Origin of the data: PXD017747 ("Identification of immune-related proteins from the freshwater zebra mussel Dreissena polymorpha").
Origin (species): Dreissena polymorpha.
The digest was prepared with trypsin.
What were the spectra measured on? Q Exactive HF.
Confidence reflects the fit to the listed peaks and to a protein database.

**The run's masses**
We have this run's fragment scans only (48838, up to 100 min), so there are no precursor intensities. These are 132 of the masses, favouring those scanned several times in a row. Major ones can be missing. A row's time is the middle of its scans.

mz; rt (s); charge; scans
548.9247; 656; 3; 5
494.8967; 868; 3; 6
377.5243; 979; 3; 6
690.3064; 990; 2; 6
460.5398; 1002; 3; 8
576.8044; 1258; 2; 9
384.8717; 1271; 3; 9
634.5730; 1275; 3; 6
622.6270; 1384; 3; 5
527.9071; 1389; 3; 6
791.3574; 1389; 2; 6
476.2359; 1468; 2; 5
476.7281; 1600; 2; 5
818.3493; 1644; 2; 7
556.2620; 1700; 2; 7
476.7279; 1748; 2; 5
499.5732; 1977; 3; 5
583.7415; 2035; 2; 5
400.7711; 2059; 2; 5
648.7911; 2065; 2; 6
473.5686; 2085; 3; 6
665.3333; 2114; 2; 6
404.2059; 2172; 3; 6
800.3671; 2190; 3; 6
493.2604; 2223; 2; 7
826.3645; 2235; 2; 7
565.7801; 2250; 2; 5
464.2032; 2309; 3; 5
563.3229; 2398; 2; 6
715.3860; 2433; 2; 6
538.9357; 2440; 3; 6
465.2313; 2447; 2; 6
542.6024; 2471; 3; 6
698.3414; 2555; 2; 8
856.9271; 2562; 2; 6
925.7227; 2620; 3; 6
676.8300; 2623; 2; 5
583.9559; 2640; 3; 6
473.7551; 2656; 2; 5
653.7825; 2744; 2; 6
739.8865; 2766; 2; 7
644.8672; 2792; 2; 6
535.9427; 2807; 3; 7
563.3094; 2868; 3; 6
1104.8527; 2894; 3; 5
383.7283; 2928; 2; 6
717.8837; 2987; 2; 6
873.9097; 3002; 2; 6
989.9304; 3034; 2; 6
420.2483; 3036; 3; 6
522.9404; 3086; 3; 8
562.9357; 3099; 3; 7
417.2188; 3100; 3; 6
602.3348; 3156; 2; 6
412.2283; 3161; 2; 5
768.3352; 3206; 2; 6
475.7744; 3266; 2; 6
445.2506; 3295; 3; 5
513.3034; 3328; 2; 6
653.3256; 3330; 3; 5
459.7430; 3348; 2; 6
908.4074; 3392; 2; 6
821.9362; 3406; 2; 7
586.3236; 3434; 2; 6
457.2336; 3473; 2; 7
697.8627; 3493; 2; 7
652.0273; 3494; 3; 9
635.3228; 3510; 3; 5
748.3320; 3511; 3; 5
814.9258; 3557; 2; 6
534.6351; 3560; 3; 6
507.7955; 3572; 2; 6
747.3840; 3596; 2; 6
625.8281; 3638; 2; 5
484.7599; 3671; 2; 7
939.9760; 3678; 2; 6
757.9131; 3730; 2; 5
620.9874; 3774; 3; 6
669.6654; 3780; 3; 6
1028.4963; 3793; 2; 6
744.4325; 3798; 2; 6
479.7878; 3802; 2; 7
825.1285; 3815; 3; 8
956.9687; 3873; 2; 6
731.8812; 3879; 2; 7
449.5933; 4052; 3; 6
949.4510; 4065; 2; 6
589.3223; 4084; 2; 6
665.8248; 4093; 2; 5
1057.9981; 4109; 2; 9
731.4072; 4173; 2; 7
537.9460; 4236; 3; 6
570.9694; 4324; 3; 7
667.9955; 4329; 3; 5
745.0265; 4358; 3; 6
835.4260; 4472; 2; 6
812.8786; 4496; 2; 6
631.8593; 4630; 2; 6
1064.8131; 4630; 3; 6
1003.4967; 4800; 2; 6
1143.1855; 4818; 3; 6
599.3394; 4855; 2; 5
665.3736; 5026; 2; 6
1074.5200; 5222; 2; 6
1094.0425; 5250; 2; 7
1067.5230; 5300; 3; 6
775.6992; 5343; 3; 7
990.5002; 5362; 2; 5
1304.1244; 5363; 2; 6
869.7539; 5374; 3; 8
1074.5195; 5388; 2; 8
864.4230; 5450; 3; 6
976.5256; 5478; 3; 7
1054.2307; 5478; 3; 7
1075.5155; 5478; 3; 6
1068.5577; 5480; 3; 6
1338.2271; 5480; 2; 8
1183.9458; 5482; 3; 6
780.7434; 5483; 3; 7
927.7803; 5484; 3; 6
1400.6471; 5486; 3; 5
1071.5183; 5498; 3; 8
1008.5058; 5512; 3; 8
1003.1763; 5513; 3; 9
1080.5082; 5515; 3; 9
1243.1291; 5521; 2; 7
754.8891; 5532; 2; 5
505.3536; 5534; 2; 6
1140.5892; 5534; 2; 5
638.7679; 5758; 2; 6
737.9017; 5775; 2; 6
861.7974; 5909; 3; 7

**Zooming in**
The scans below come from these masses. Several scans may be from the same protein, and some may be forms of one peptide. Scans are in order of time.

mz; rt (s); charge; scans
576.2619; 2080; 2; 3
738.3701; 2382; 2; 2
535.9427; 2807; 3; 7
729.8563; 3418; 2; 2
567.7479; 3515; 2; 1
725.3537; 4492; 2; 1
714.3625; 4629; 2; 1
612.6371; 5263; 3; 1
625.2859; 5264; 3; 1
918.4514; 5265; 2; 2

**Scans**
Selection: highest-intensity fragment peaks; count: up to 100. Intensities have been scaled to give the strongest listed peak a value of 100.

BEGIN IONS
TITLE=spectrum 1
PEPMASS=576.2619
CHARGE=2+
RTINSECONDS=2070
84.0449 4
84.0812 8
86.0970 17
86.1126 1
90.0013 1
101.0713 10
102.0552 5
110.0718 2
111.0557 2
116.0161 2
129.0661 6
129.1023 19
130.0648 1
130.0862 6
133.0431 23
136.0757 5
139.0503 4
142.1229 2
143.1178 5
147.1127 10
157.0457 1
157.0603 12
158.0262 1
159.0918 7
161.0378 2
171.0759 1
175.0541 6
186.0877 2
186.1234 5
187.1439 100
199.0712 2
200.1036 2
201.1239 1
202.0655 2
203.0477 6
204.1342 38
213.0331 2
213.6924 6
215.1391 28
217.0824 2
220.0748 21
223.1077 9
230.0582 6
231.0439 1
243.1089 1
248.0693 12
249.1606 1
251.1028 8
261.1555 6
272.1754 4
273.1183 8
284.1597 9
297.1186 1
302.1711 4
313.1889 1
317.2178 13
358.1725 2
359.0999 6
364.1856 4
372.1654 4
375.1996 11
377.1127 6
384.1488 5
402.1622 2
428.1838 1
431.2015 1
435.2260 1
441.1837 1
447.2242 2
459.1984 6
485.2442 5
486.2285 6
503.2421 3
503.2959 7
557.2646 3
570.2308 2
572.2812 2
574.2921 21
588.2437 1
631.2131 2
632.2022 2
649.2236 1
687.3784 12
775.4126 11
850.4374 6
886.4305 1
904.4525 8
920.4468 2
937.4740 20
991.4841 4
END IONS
Peak labels:
| m/z | ion |
|---|---|
| 147.11 | y1 |
| 204.13 | y2 |
| 317.22 | y3 |
| 503.30 | y4 |
| 775.41 | y7 |
| 904.45 | y8 |
| 991.48 | y9 |
| 248.07 | b2 |
| 377.11 | b3 |
| 649.22 | b6 |
| 129.10 | y1-H2O |
| 130.09 | y1-NH3 |
| 186.12 | y2-H2O |
| 230.06 | b2-H2O |
| 359.10 | b3-H2O |
| 631.21 | b6-H2O |
| 632.20 | b6-NH3 |
| 133.04 | a1 |
| 220.07 | a2 |
| 273.12 | SGQ internal |
| 372.17 | GQW internal |
| 402.16 | ESGQ internal |
| 459.20 | SGQW internal |
| 84.04 | immonium E-H2O |
| 84.08 | immonium K-NH3 |
| 86.10 | immonium L/I |
| 101.07 | immonium Q |
| 102.06 | immonium E |
| 159.09 | immonium W |
Rank 1: C[Carbamidomethyl]SESGQWIGK
Estimated probability: 99%
Protein: Sushi, von Willebrand factor type A, EGF and pentraxin domain-containing protein 1 (DPMN_082738, A0A9D3Y9T2)
Probable second peptide in the scan: TLSYIAQNNK (2+, m/z 576.31): b2 215.14, y2 261.16, b3 302.17, y3 375.20, y5 574.29, y6 687.38, y7 850.44, y8 937.47

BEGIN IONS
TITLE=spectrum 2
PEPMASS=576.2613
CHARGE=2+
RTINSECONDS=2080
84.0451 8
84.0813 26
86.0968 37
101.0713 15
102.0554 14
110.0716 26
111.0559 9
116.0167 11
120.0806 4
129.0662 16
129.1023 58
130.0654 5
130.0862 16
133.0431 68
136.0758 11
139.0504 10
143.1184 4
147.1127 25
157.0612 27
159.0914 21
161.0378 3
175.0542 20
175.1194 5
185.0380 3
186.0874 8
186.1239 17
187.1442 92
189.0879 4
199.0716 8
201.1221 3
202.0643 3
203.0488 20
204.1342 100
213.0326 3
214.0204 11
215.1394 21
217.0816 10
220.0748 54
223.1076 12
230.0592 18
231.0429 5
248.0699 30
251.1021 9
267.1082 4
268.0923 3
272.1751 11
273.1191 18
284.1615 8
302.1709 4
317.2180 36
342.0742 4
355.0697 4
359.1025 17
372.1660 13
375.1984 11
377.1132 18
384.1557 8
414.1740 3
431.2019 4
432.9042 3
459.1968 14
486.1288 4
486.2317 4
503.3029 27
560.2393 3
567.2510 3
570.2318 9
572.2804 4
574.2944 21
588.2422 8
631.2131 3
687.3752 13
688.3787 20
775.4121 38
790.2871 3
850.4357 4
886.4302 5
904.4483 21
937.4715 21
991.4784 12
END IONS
The same precursor as scan 1 and at about the same time. Shared peaks include scan 1's b3, y1, y2, y3, y4, y7, y8 and y9.
Peak labels:
| m/z | ion |
|---|---|
| 147.11 | y1 |
| 204.13 | y2 |
| 317.22 | y3 |
| 503.30 | y4 |
| 688.38 | y6 |
| 775.41 | y7 |
| 904.45 | y8 |
| 991.48 | y9 |
| 248.07 | b2 |
| 377.11 | b3 |
| 129.10 | y1-H2O |
| 130.09 | y1-NH3 |
| 186.12 | y2-H2O |
| 886.43 | y8-H2O |
| 230.06 | b2-H2O |
| 359.10 | b3-H2O |
| 631.21 | b6-H2O |
| 133.04 | a1 |
| 220.07 | a2 |
| 567.25 | prec-H2O++ |
| 186.09 | GQ internal |
| 189.09 | SE-CO internal |
| 199.07 | SE-H2O internal |
| 217.08 | SE internal |
| 273.12 | SGQ internal |
| 372.17 | GQW internal |
| 459.20 | SGQW internal |
| 84.05 | immonium E-H2O |
| 84.08 | immonium K-NH3 |
| 86.10 | immonium L/I |
| 101.07 | immonium Q |
| 102.06 | immonium E |
| 159.09 | immonium W |
Rank 1: C[Carbamidomethyl]SESGQWIGK
Estimated probability: 99%
Protein: Sushi, von Willebrand factor type A, EGF and pentraxin domain-containing protein 1 (DPMN_082738, A0A9D3Y9T2)
Probable second peptide in the scan: TLSYIAQNNK (2+, m/z 576.31): b2 215.14, b3 302.17, y3 375.20, y5 574.29, y6 687.38, y7 850.44, y8 937.47

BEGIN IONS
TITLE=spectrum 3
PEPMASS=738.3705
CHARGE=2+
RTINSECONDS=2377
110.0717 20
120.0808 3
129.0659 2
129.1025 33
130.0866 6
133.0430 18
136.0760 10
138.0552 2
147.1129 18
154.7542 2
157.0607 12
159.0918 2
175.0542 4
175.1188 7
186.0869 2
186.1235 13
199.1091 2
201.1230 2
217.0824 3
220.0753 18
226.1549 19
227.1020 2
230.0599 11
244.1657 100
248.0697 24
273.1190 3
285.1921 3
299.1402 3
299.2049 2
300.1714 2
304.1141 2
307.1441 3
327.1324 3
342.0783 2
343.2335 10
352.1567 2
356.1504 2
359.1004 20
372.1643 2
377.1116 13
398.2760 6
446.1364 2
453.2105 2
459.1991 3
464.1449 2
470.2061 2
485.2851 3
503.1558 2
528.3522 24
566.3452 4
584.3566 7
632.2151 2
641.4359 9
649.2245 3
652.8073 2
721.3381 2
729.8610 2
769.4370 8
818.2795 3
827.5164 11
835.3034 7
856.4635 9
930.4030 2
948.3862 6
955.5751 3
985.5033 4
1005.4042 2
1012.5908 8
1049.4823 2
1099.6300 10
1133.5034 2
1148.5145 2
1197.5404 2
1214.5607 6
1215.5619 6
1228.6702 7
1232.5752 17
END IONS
Compared with scan 1, this peptide measures about 324.22 Da heavier. Shared peaks include scan 1's b2, b3, b6 and y1. Shifted by that mass: that scan's y2 to 528.35 (y5 here), y3 to 641.44 (y6 here), y4 to 827.52 (y7 here), y7 to 1099.63 (y10 here), y8 to 1228.67 (y11 here).
Peak labels:
| m/z | ion |
|---|---|
| 147.11 | y1 |
| 244.17 | y2 |
| 343.23 | y3 |
| 528.35 | y5 |
| 641.44 | y6 |
| 827.52 | y7 |
| 955.58 | y8 |
| 1012.59 | y9 |
| 1099.63 | y10 |
| 1228.67 | y11 |
| 248.07 | b2 |
| 377.11 | b3 |
| 464.14 | b4 |
| 649.22 | b6 |
| 835.30 | b7 |
| 948.39 | b8 |
| 1005.40 | b9 |
| 1133.50 | b10 |
| 1232.58 | b11 |
| 129.10 | y1-H2O |
| 130.09 | y1-NH3 |
| 226.15 | y2-H2O |
| 230.06 | b2-H2O |
| 359.10 | b3-H2O |
| 446.14 | b4-H2O |
| 503.16 | b5-H2O |
| 818.28 | b7-NH3 |
| 1214.56 | b11-H2O |
| 133.04 | a1 |
| 220.08 | a2 |
| 729.86 | prec-NH3++ |
| 186.09 | GQ internal |
| 186.12 | GK internal |
| 217.08 | SE internal |
| 273.12 | SGQ internal |
| 285.19 | GKV internal |
| 300.17 | WI internal |
| 304.11 | SES internal |
| 372.16 | GQW internal |
| 398.28 | IGKV internal |
| 459.20 | SGQW internal |
| 485.29 | WIGK internal |
| 159.09 | immonium W |
| 1215.56 | b11-H2O 13C |
Rank 1: C[Carbamidomethyl]SESGQWIGKVPK
Estimated probability: 99%
Protein: Sushi, von Willebrand factor type A, EGF and pentraxin domain-containing protein 1 (DPMN_082738, A0A9D3Y9T2)

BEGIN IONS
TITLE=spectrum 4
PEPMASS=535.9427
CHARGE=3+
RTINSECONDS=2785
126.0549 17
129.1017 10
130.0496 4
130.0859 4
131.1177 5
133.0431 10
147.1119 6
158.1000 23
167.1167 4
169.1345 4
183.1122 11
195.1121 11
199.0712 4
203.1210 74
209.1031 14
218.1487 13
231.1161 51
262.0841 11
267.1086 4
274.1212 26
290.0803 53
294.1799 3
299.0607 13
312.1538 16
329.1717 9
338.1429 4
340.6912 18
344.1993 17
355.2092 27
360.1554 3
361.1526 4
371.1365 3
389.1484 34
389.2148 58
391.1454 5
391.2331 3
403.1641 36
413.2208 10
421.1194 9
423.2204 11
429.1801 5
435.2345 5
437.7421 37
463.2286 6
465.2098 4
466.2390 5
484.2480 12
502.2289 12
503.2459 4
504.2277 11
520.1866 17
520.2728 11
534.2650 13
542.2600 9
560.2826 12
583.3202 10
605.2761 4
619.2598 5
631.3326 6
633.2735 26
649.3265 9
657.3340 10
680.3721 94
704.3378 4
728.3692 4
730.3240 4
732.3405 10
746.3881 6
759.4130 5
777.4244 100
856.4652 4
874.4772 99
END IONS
Peak labels:
| m/z | ion |
|---|---|
| 147.11 | y1 |
| 218.15 | y2 |
| 355.21 | y3 |
| 484.25 | y4 |
| 583.32 | y5 |
| 680.37 | y6 |
| 340.69 | y6++ |
| 777.42 | y7 |
| 389.21 | y7++ |
| 874.48 | y8 |
| 437.74 | y8++ |
| 231.12 | b2 |
| 344.20 | b3 |
| 504.23 | b4 |
| 633.27 | b5 |
| 732.34 | b6 |
| 129.10 | y1-H2O |
| 130.09 | y1-NH3 |
| 466.24 | y4-H2O |
| 759.41 | y7-H2O |
| 856.47 | y8-H2O |
| 203.12 | a2 |
| 605.28 | a5 |
| 167.12 | PP-CO internal |
| 195.11 | PP internal |
| 209.10 | HA internal |
| 262.08 | C[Carbamidomethyl]E-CO internal |
| 267.11 | EH internal |
| 274.12 | IC[Carbamidomethyl] internal |
| 290.08 | C[Carbamidomethyl]E internal |
| 294.18 | VPP internal |
| 338.14 | EHA internal |
| 371.14 | C[Carbamidomethyl]EV-H2O internal |
| 389.15 | C[Carbamidomethyl]EV internal |
| 391.23 | VPPP internal |
| 403.16 | IC[Carbamidomethyl]E internal |
| 423.22 | EVPP internal |
| 463.23 | PVEH internal |
| 502.23 | VIC[Carbamidomethyl]E internal |
| 520.27 | PPPVE internal |
| 534.27 | PVEHA internal |
| 560.28 | PPVEH internal |
| 657.33 | PPPVEH internal |
| 133.04 | immonium C(cam) |
Rank 1: MVIC[Carbamidomethyl]EVPPPVEHAK
Estimated probability: 99%
Protein: Sushi, von Willebrand factor type A, EGF and pentraxin domain-containing protein 1 (DPMN_082738, A0A9D3Y9T2)

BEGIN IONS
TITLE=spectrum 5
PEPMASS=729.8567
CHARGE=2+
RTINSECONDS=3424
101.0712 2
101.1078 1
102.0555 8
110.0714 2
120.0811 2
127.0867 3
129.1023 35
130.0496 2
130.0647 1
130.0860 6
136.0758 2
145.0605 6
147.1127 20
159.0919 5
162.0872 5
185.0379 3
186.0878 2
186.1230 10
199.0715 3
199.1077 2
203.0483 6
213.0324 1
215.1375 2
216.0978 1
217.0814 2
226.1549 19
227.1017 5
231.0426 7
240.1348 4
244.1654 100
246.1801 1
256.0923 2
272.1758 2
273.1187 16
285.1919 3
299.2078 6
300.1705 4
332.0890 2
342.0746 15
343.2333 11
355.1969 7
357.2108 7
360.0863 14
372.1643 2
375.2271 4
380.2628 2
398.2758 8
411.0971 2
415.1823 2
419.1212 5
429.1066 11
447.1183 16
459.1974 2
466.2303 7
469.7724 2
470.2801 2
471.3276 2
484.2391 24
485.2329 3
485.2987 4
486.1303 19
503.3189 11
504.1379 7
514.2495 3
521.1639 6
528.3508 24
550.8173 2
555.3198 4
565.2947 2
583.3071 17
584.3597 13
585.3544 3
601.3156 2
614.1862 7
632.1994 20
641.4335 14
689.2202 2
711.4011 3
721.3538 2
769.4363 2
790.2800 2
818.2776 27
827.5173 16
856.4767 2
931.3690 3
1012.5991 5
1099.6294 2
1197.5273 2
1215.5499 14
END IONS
Compared with scan 3, this peptide measures about 17.03 Da lighter. The peaks in common include scan 3's y1, y2, y3, y5, y6, y7, y9 and y10. Shifted by that mass: scan 3's b2 to 231.04, b3 to 360.09, b4 to 447.12, b6 to 632.20, b7 to 818.28.
Peak labels:
| m/z | ion |
|---|---|
| 147.11 | y1 |
| 244.17 | y2 |
| 343.23 | y3 |
| 471.33 | y4 |
| 528.35 | y5 |
| 641.43 | y6 |
| 827.52 | y7 |
| 1012.60 | y9 |
| 1099.63 | y10 |
| 231.04 | b2 |
| 360.09 | b3 |
| 447.12 | b4 |
| 504.14 | b5 |
| 632.20 | b6 |
| 818.28 | b7 |
| 931.37 | b8 |
| 1215.55 | b11 |
| 129.10 | y1-H2O |
| 130.09 | y1-NH3 |
| 226.15 | y2-H2O |
| 469.77 | y8-NH3++ |
| 213.03 | b2-H2O |
| 342.07 | b3-H2O |
| 429.11 | b4-H2O |
| 486.13 | b5-H2O |
| 614.19 | b6-H2O |
| 1197.53 | b11-H2O |
| 203.05 | a2 |
| 332.09 | a3 |
| 419.12 | a4 |
| 790.28 | a7 |
| 721.35 | prec-NH3++ |
| 145.06 | SG internal |
| 186.09 | GQ internal |
| 186.12 | GK internal |
| 199.07 | SE-H2O internal |
| 217.08 | SE internal |
| 272.18 | WI-CO internal |
| 273.12 | SGQ internal |
| 285.19 | GKV internal |
| 299.21 | IGK internal |
| 300.17 | WI internal |
| 372.16 | GQW internal |
| 398.28 | IGKV internal |
| 459.20 | SGQW internal |
| 101.07 | immonium Q |
| 101.11 | immonium K |
| 102.06 | immonium E |
| 159.09 | immonium W |
Rank 1: C[Pyro-carbamidomethyl]SESGQWIGKVPK
Estimated probability: 75%
Protein: Sushi, von Willebrand factor type A, EGF and pentraxin domain-containing protein 1 (DPMN_082738, A0A9D3Y9T2), if the peptide is right

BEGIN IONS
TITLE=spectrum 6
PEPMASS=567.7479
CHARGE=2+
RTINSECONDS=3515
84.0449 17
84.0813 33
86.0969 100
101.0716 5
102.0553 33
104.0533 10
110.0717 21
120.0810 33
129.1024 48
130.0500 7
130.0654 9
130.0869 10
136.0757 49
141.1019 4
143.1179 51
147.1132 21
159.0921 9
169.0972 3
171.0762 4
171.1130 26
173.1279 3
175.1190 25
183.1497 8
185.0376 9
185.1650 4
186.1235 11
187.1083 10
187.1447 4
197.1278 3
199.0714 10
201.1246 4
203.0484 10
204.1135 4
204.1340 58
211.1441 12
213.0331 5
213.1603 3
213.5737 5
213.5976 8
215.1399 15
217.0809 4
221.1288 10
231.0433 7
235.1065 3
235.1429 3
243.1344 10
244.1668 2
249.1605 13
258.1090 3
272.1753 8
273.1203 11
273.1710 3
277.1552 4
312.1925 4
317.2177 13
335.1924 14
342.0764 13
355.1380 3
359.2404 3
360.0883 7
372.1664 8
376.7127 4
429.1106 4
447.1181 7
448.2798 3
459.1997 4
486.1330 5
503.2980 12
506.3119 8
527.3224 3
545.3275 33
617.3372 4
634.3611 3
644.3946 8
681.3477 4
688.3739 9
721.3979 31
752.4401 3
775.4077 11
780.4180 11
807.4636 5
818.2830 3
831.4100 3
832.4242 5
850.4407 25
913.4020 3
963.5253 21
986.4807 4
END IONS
Relative to scan 2, this peptide measures about 17.03 Da lighter. The peaks in common include scan 2's y1, y2, y3, y4, y6 and y7. Moved by the same mass: that scan's b2 to 231.04, b3 to 360.09.
Peak labels:
| m/z | ion |
|---|---|
| 147.11 | y1 |
| 204.13 | y2 |
| 317.22 | y3 |
| 503.30 | y4 |
| 688.37 | y6 |
| 775.41 | y7 |
| 231.04 | b2 |
| 360.09 | b3 |
| 447.12 | b4 |
| 818.28 | b7 |
| 129.10 | y1-H2O |
| 130.09 | y1-NH3 |
| 186.12 | y2-H2O |
| 187.11 | y2-NH3 |
| 213.03 | b2-H2O |
| 342.08 | b3-H2O |
| 429.11 | b4-H2O |
| 486.13 | b5-H2O |
| 203.05 | a2 |
| 273.12 | SGQ internal |
| 372.17 | GQW internal |
| 459.20 | SGQW internal |
| 84.04 | immonium E-H2O |
| 84.08 | immonium K-NH3 |
| 86.10 | immonium L/I |
| 101.07 | immonium Q |
| 102.06 | immonium E |
| 159.09 | immonium W |
Rank 1: C[Pyro-carbamidomethyl]SESGQWIGK
Estimated probability: 75%
Protein: Sushi, von Willebrand factor type A, EGF and pentraxin domain-containing protein 1 (DPMN_082738, A0A9D3Y9T2), if the peptide is right

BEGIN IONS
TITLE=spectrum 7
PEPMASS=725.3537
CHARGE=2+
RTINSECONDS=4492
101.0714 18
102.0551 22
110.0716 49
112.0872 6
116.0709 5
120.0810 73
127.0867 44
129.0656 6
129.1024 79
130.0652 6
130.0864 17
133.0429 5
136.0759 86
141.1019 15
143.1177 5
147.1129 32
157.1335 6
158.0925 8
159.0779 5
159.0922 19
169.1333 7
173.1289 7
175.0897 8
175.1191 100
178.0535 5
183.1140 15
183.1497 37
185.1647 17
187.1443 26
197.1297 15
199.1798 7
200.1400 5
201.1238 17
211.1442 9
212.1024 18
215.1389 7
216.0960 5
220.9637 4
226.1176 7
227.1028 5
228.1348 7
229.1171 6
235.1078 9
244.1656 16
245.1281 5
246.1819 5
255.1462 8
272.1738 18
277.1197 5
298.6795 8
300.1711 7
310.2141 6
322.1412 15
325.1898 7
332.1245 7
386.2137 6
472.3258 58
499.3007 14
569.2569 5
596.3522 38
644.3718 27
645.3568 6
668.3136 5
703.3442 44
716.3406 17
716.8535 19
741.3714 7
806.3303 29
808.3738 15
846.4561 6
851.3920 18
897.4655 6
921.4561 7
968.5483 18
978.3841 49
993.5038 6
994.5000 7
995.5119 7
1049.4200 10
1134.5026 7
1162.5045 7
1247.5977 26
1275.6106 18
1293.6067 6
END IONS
Peak labels:
| m/z | ion |
|---|---|
| 175.12 | y1 |
| 472.33 | y4 |
| 644.37 | y6 |
| 159.08 | b2 |
| 322.14 | b3 |
| 806.33 | b7 |
| 978.38 | b9 |
| 1049.42 | b10 |
| 1162.50 | b11 |
| 158.09 | y1-NH3 |
| 851.39 | y8-NH3 |
| 1134.50 | a11 |
| 716.34 | prec-H2O++ |
| 112.09 | immonium R-NH3 |
| 120.08 | immonium F |
| 136.08 | immonium Y |
Rank 1: TGYFISDGDALLR, carrying a sodium ion in place of a proton (+21.982 Da) at an undetermined site
Estimated probability: 90%
Protein: Sushi, von Willebrand factor type A, EGF and pentraxin domain-containing protein 1 (DPMN_082738, A0A9D3Y9T2)

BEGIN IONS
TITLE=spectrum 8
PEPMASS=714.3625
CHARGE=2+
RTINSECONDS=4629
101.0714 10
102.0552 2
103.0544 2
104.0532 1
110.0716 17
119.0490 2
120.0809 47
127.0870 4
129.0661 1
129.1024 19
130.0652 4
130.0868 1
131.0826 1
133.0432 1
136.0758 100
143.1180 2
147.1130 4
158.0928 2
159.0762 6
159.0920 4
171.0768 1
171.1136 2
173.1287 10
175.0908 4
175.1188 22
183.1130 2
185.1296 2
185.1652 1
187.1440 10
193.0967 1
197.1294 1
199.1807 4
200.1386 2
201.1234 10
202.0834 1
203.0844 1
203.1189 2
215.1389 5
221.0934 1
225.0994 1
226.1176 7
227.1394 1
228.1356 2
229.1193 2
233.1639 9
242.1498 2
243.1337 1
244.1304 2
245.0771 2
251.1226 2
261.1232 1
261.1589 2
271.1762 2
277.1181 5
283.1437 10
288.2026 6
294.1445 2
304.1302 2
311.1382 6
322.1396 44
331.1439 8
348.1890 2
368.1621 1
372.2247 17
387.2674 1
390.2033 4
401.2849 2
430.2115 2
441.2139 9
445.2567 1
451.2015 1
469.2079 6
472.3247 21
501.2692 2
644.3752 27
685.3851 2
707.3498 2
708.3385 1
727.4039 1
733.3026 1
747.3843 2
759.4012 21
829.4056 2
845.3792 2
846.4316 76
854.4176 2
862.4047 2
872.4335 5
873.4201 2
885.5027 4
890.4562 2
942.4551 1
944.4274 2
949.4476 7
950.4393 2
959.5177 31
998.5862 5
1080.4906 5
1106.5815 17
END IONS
Relative to scan 7, this peptide measures about 21.98 Da lighter. The peaks in common include that scan's b2, b3, y1, y4 and y6.
Peak labels:
| m/z | ion |
|---|---|
| 175.12 | y1 |
| 288.20 | y2 |
| 401.28 | y3 |
| 472.32 | y4 |
| 644.38 | y6 |
| 759.40 | y7 |
| 846.43 | y8 |
| 959.52 | y9 |
| 1106.58 | y10 |
| 159.08 | b2 |
| 322.14 | b3 |
| 469.21 | b4 |
| 158.09 | y1-NH3 |
| 271.18 | y2-NH3 |
| 829.41 | y8-NH3 |
| 304.13 | b3-H2O |
| 451.20 | b4-H2O |
| 131.08 | a2 |
| 294.14 | a3 |
| 441.21 | a4 |
| 173.13 | IS-CO internal |
| 183.11 | IS-H2O internal |
| 185.13 | AL internal |
| 193.10 | GY-CO internal |
| 201.12 | IS internal |
| 221.09 | GY internal |
| 233.16 | FI-CO internal |
| 261.16 | FI internal |
| 283.14 | YF-CO internal |
| 311.14 | YF internal |
| 348.19 | FIS internal |
| 368.16 | GYF internal |
| 120.08 | immonium F |
| 136.08 | immonium Y |
Rank 1: TGYFISDGDALLR
Estimated probability: 99%
Protein: Sushi, von Willebrand factor type A, EGF and pentraxin domain-containing protein 1 (DPMN_082738, A0A9D3Y9T2)

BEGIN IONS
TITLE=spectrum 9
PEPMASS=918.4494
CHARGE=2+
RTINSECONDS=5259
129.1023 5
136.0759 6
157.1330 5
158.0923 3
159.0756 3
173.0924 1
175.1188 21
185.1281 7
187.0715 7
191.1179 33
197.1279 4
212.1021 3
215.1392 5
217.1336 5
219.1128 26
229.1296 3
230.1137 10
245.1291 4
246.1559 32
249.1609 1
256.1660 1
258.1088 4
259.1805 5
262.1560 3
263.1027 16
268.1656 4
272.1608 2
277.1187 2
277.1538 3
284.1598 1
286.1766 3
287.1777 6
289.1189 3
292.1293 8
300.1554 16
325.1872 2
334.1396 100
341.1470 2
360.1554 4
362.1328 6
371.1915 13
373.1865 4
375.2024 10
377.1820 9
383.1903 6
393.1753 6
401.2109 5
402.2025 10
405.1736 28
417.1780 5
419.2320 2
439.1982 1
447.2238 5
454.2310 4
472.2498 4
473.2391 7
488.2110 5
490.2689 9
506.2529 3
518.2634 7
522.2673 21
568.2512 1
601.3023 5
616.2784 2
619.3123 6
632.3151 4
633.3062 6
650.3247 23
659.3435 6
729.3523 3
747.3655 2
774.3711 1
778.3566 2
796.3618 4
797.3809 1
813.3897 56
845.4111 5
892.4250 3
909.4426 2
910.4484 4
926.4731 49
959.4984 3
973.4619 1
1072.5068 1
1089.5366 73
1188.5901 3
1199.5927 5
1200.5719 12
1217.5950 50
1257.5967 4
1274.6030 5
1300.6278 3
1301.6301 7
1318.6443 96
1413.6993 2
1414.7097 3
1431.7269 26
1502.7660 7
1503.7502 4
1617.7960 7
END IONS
Peak labels:
| m/z | ion |
|---|---|
| 175.12 | y1 |
| 246.16 | y2 |
| 375.20 | y3 |
| 522.27 | y4 |
| 650.32 | y5 |
| 813.39 | y6 |
| 926.47 | y7 |
| 1089.54 | y8 |
| 1217.60 | y9 |
| 1318.64 | y10 |
| 1431.73 | y11 |
| 1502.77 | y12 |
| 1617.80 | y13 |
| 219.11 | b2 |
| 334.14 | b3 |
| 405.17 | b4 |
| 518.26 | b5 |
| 619.31 | b6 |
| 747.37 | b7 |
| 158.09 | y1-NH3 |
| 229.13 | y2-NH3 |
| 632.32 | y5-H2O |
| 796.36 | y6-NH3 |
| 1072.51 | y8-NH3 |
| 1199.59 | y9-H2O |
| 1200.57 | y9-NH3 |
| 1300.63 | y10-H2O |
| 1414.71 | y11-NH3 |
| 601.30 | b6-H2O |
| 729.35 | b7-H2O |
| 892.43 | b8-H2O |
| 191.12 | a2 |
| 377.18 | a4 |
| 490.27 | a5 |
| 909.44 | prec-H2O++ |
| 157.13 | AL-CO internal |
| 159.08 | DA-CO internal |
| 185.13 | AL internal |
| 187.07 | DA internal |
| 197.13 | LT-H2O internal |
| 212.10 | TQ-H2O internal |
| 215.14 | LT internal |
| 230.11 | TQ internal |
| 249.16 | YL-CO internal |
| 263.10 | FD internal |
| 268.17 | ALT-H2O internal |
| 277.12 | FE internal |
| 277.15 | YL internal |
| 286.18 | ALT internal |
| 292.13 | QY internal |
| 300.16 | DAL internal |
| 393.18 | TQY internal |
| 439.20 | YQF internal |
| 447.22 | FDAL internal |
| 136.08 | immonium Y |
Rank 1: AFDALTQYLYQFEAR
Estimated probability: 99%
Protein: Sushi, von Willebrand factor type A, EGF and pentraxin domain-containing protein 1 (DPMN_082738, A0A9D3Y9T2)

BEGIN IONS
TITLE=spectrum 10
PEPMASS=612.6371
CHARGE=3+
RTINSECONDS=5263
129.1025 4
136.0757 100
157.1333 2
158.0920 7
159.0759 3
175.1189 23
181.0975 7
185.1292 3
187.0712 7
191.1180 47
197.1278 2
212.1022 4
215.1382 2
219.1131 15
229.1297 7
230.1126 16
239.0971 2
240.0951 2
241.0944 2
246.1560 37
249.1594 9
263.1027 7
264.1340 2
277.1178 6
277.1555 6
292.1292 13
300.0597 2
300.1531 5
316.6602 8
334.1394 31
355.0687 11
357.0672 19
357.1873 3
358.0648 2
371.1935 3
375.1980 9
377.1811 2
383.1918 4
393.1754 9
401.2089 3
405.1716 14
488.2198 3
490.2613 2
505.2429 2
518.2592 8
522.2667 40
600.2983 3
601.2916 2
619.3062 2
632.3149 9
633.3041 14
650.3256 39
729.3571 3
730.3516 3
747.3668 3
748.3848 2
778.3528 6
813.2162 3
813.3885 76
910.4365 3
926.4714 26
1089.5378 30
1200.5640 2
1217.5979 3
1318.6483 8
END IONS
The same neutral mass as scan 9, in a different charge state and at about the same time. Recurring here: that scan's y3, y4, y5, y6, y7, y8, y9 and y10.
Peak labels:
| m/z | ion |
|---|---|
| 175.12 | y1 |
| 246.16 | y2 |
| 375.20 | y3 |
| 522.27 | y4 |
| 650.33 | y5 |
| 813.39 | y6 |
| 926.47 | y7 |
| 1089.54 | y8 |
| 1217.60 | y9 |
| 1318.65 | y10 |
| 219.11 | b2 |
| 334.14 | b3 |
| 518.26 | b5 |
| 619.31 | b6 |
| 747.37 | b7 |
| 910.44 | b8 |
| 158.09 | y1-NH3 |
| 229.13 | y2-NH3 |
| 357.19 | y3-H2O |
| 505.24 | y4-NH3 |
| 632.31 | y5-H2O |
| 633.30 | y5-NH3 |
| 316.66 | y5-H2O++ |
| 1200.56 | y9-NH3 |
| 600.30 | y9-H2O++ |
| 601.29 | b6-H2O |
| 729.36 | b7-H2O |
| 191.12 | a2 |
| 157.13 | AL-CO internal |
| 159.08 | DA-CO internal |
| 185.13 | AL internal |
| 187.07 | DA internal |
| 197.13 | LT-H2O internal |
| 212.10 | TQ-H2O internal |
| 215.14 | LT internal |
| 230.11 | TQ internal |
| 249.16 | YL-CO internal |
| 263.10 | FD internal |
| 264.13 | QY-CO internal |
| 277.12 | FE internal |
| 277.16 | YL internal |
| 292.13 | QY internal |
| 300.15 | DAL internal |
| 393.18 | TQY internal |
| 136.08 | immonium Y |
Rank 1: AFDALTQYLYQFEAR
Estimated probability: 99%
Protein: Sushi, von Willebrand factor type A, EGF and pentraxin domain-containing protein 1 (DPMN_082738, A0A9D3Y9T2)

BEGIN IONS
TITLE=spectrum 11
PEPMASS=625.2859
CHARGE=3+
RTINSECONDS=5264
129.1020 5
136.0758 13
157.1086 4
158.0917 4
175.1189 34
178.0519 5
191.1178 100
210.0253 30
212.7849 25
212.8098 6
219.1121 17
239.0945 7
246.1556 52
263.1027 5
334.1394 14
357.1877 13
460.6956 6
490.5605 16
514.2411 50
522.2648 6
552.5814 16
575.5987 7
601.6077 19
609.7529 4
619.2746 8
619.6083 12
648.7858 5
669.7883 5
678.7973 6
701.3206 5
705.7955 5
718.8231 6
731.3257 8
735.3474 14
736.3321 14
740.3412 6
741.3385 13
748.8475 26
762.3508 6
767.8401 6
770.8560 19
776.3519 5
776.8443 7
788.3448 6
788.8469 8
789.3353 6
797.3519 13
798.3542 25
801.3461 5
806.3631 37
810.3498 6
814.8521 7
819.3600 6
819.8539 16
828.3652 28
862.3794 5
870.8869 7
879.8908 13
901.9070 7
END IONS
Against scan 10, the neutral mass is about 37.95 Da heavier. Recurring here: scan 10's b2, b3, y1 and y2.
Peak labels:
| m/z | ion |
|---|---|
| 175.12 | y1 |
| 246.16 | y2 |
| 678.80 | y10++ |
| 735.35 | y11++ |
| 770.86 | y12++ |
| 514.24 | y12+++ |
| 828.37 | y13++ |
| 552.58 | y13+++ |
| 901.91 | y14++ |
| 601.61 | y14+++ |
| 219.11 | b2 |
| 334.14 | b3 |
| 157.11 | y1-H2O |
| 158.09 | y1-NH3 |
| 669.79 | y10-H2O++ |
| 762.35 | y12-NH3++ |
| 819.36 | y13-H2O++ |
| 819.85 | y13-NH3++ |
| 191.12 | a2 |
| 619.27 | prec-H2O+++ |
| 619.61 | prec-NH3+++ |
| 263.10 | FD internal |
| 136.08 | immonium Y |
Rank 1: AFDALTQYLYQFEAR + a calcium ion in place of two protons (+37.947 Da) (site open)
Estimated probability: 90%
Protein: Sushi, von Willebrand factor type A, EGF and pentraxin domain-containing protein 1 (DPMN_082738, A0A9D3Y9T2)

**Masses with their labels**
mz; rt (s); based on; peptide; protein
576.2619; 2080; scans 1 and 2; C[Carbamidomethyl]SESGQWIGK; Sushi, von Willebrand factor type A, EGF and pentraxin domain-containing protein 1 (A0A9D3Y9T2)
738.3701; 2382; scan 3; C[Carbamidomethyl]SESGQWIGKVPK; Sushi, von Willebrand factor type A, EGF and pentraxin domain-containing protein 1 (A0A9D3Y9T2)
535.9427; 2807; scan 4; MVIC[Carbamidomethyl]EVPPPVEHAK; Sushi, von Willebrand factor type A, EGF and pentraxin domain-containing protein 1 (A0A9D3Y9T2)
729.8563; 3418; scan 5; C[Pyro-carbamidomethyl]SESGQWIGKVPK (uncertain); Sushi, von Willebrand factor type A, EGF and pentraxin domain-containing protein 1 (A0A9D3Y9T2), if the peptide is right
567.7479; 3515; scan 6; C[Pyro-carbamidomethyl]SESGQWIGK (uncertain); Sushi, von Willebrand factor type A, EGF and pentraxin domain-containing protein 1 (A0A9D3Y9T2), if the peptide is right
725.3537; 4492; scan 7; TGYFISDGDALLR and a sodium ion in place of a proton (+21.982 Da), position not fixed by the fragments; Sushi, von Willebrand factor type A, EGF and pentraxin domain-containing protein 1 (A0A9D3Y9T2)
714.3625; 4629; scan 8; TGYFISDGDALLR; Sushi, von Willebrand factor type A, EGF and pentraxin domain-containing protein 1 (A0A9D3Y9T2)
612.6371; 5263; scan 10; AFDALTQYLYQFEAR; Sushi, von Willebrand factor type A, EGF and pentraxin domain-containing protein 1 (A0A9D3Y9T2)
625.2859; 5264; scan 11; AFDALTQYLYQFEAR + a calcium ion in place of two protons (+37.947 Da) (site open); Sushi, von Willebrand factor type A, EGF and pentraxin domain-containing protein 1 (A0A9D3Y9T2)
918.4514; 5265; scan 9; AFDALTQYLYQFEAR; Sushi, von Willebrand factor type A, EGF and pentraxin domain-containing protein 1 (A0A9D3Y9T2)

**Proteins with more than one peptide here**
- Scans 1, 2, 3, 4, 7, 8, 9, 10 and 11: 5 peptides of Sushi, von Willebrand factor type A, EGF and pentraxin domain-containing protein 1 (DPMN_082738, A0A9D3Y9T2). These scans cover residues 2962-2990 and 2995-3020 of its 3661 residues. Scans 5 and 6 may belong here too.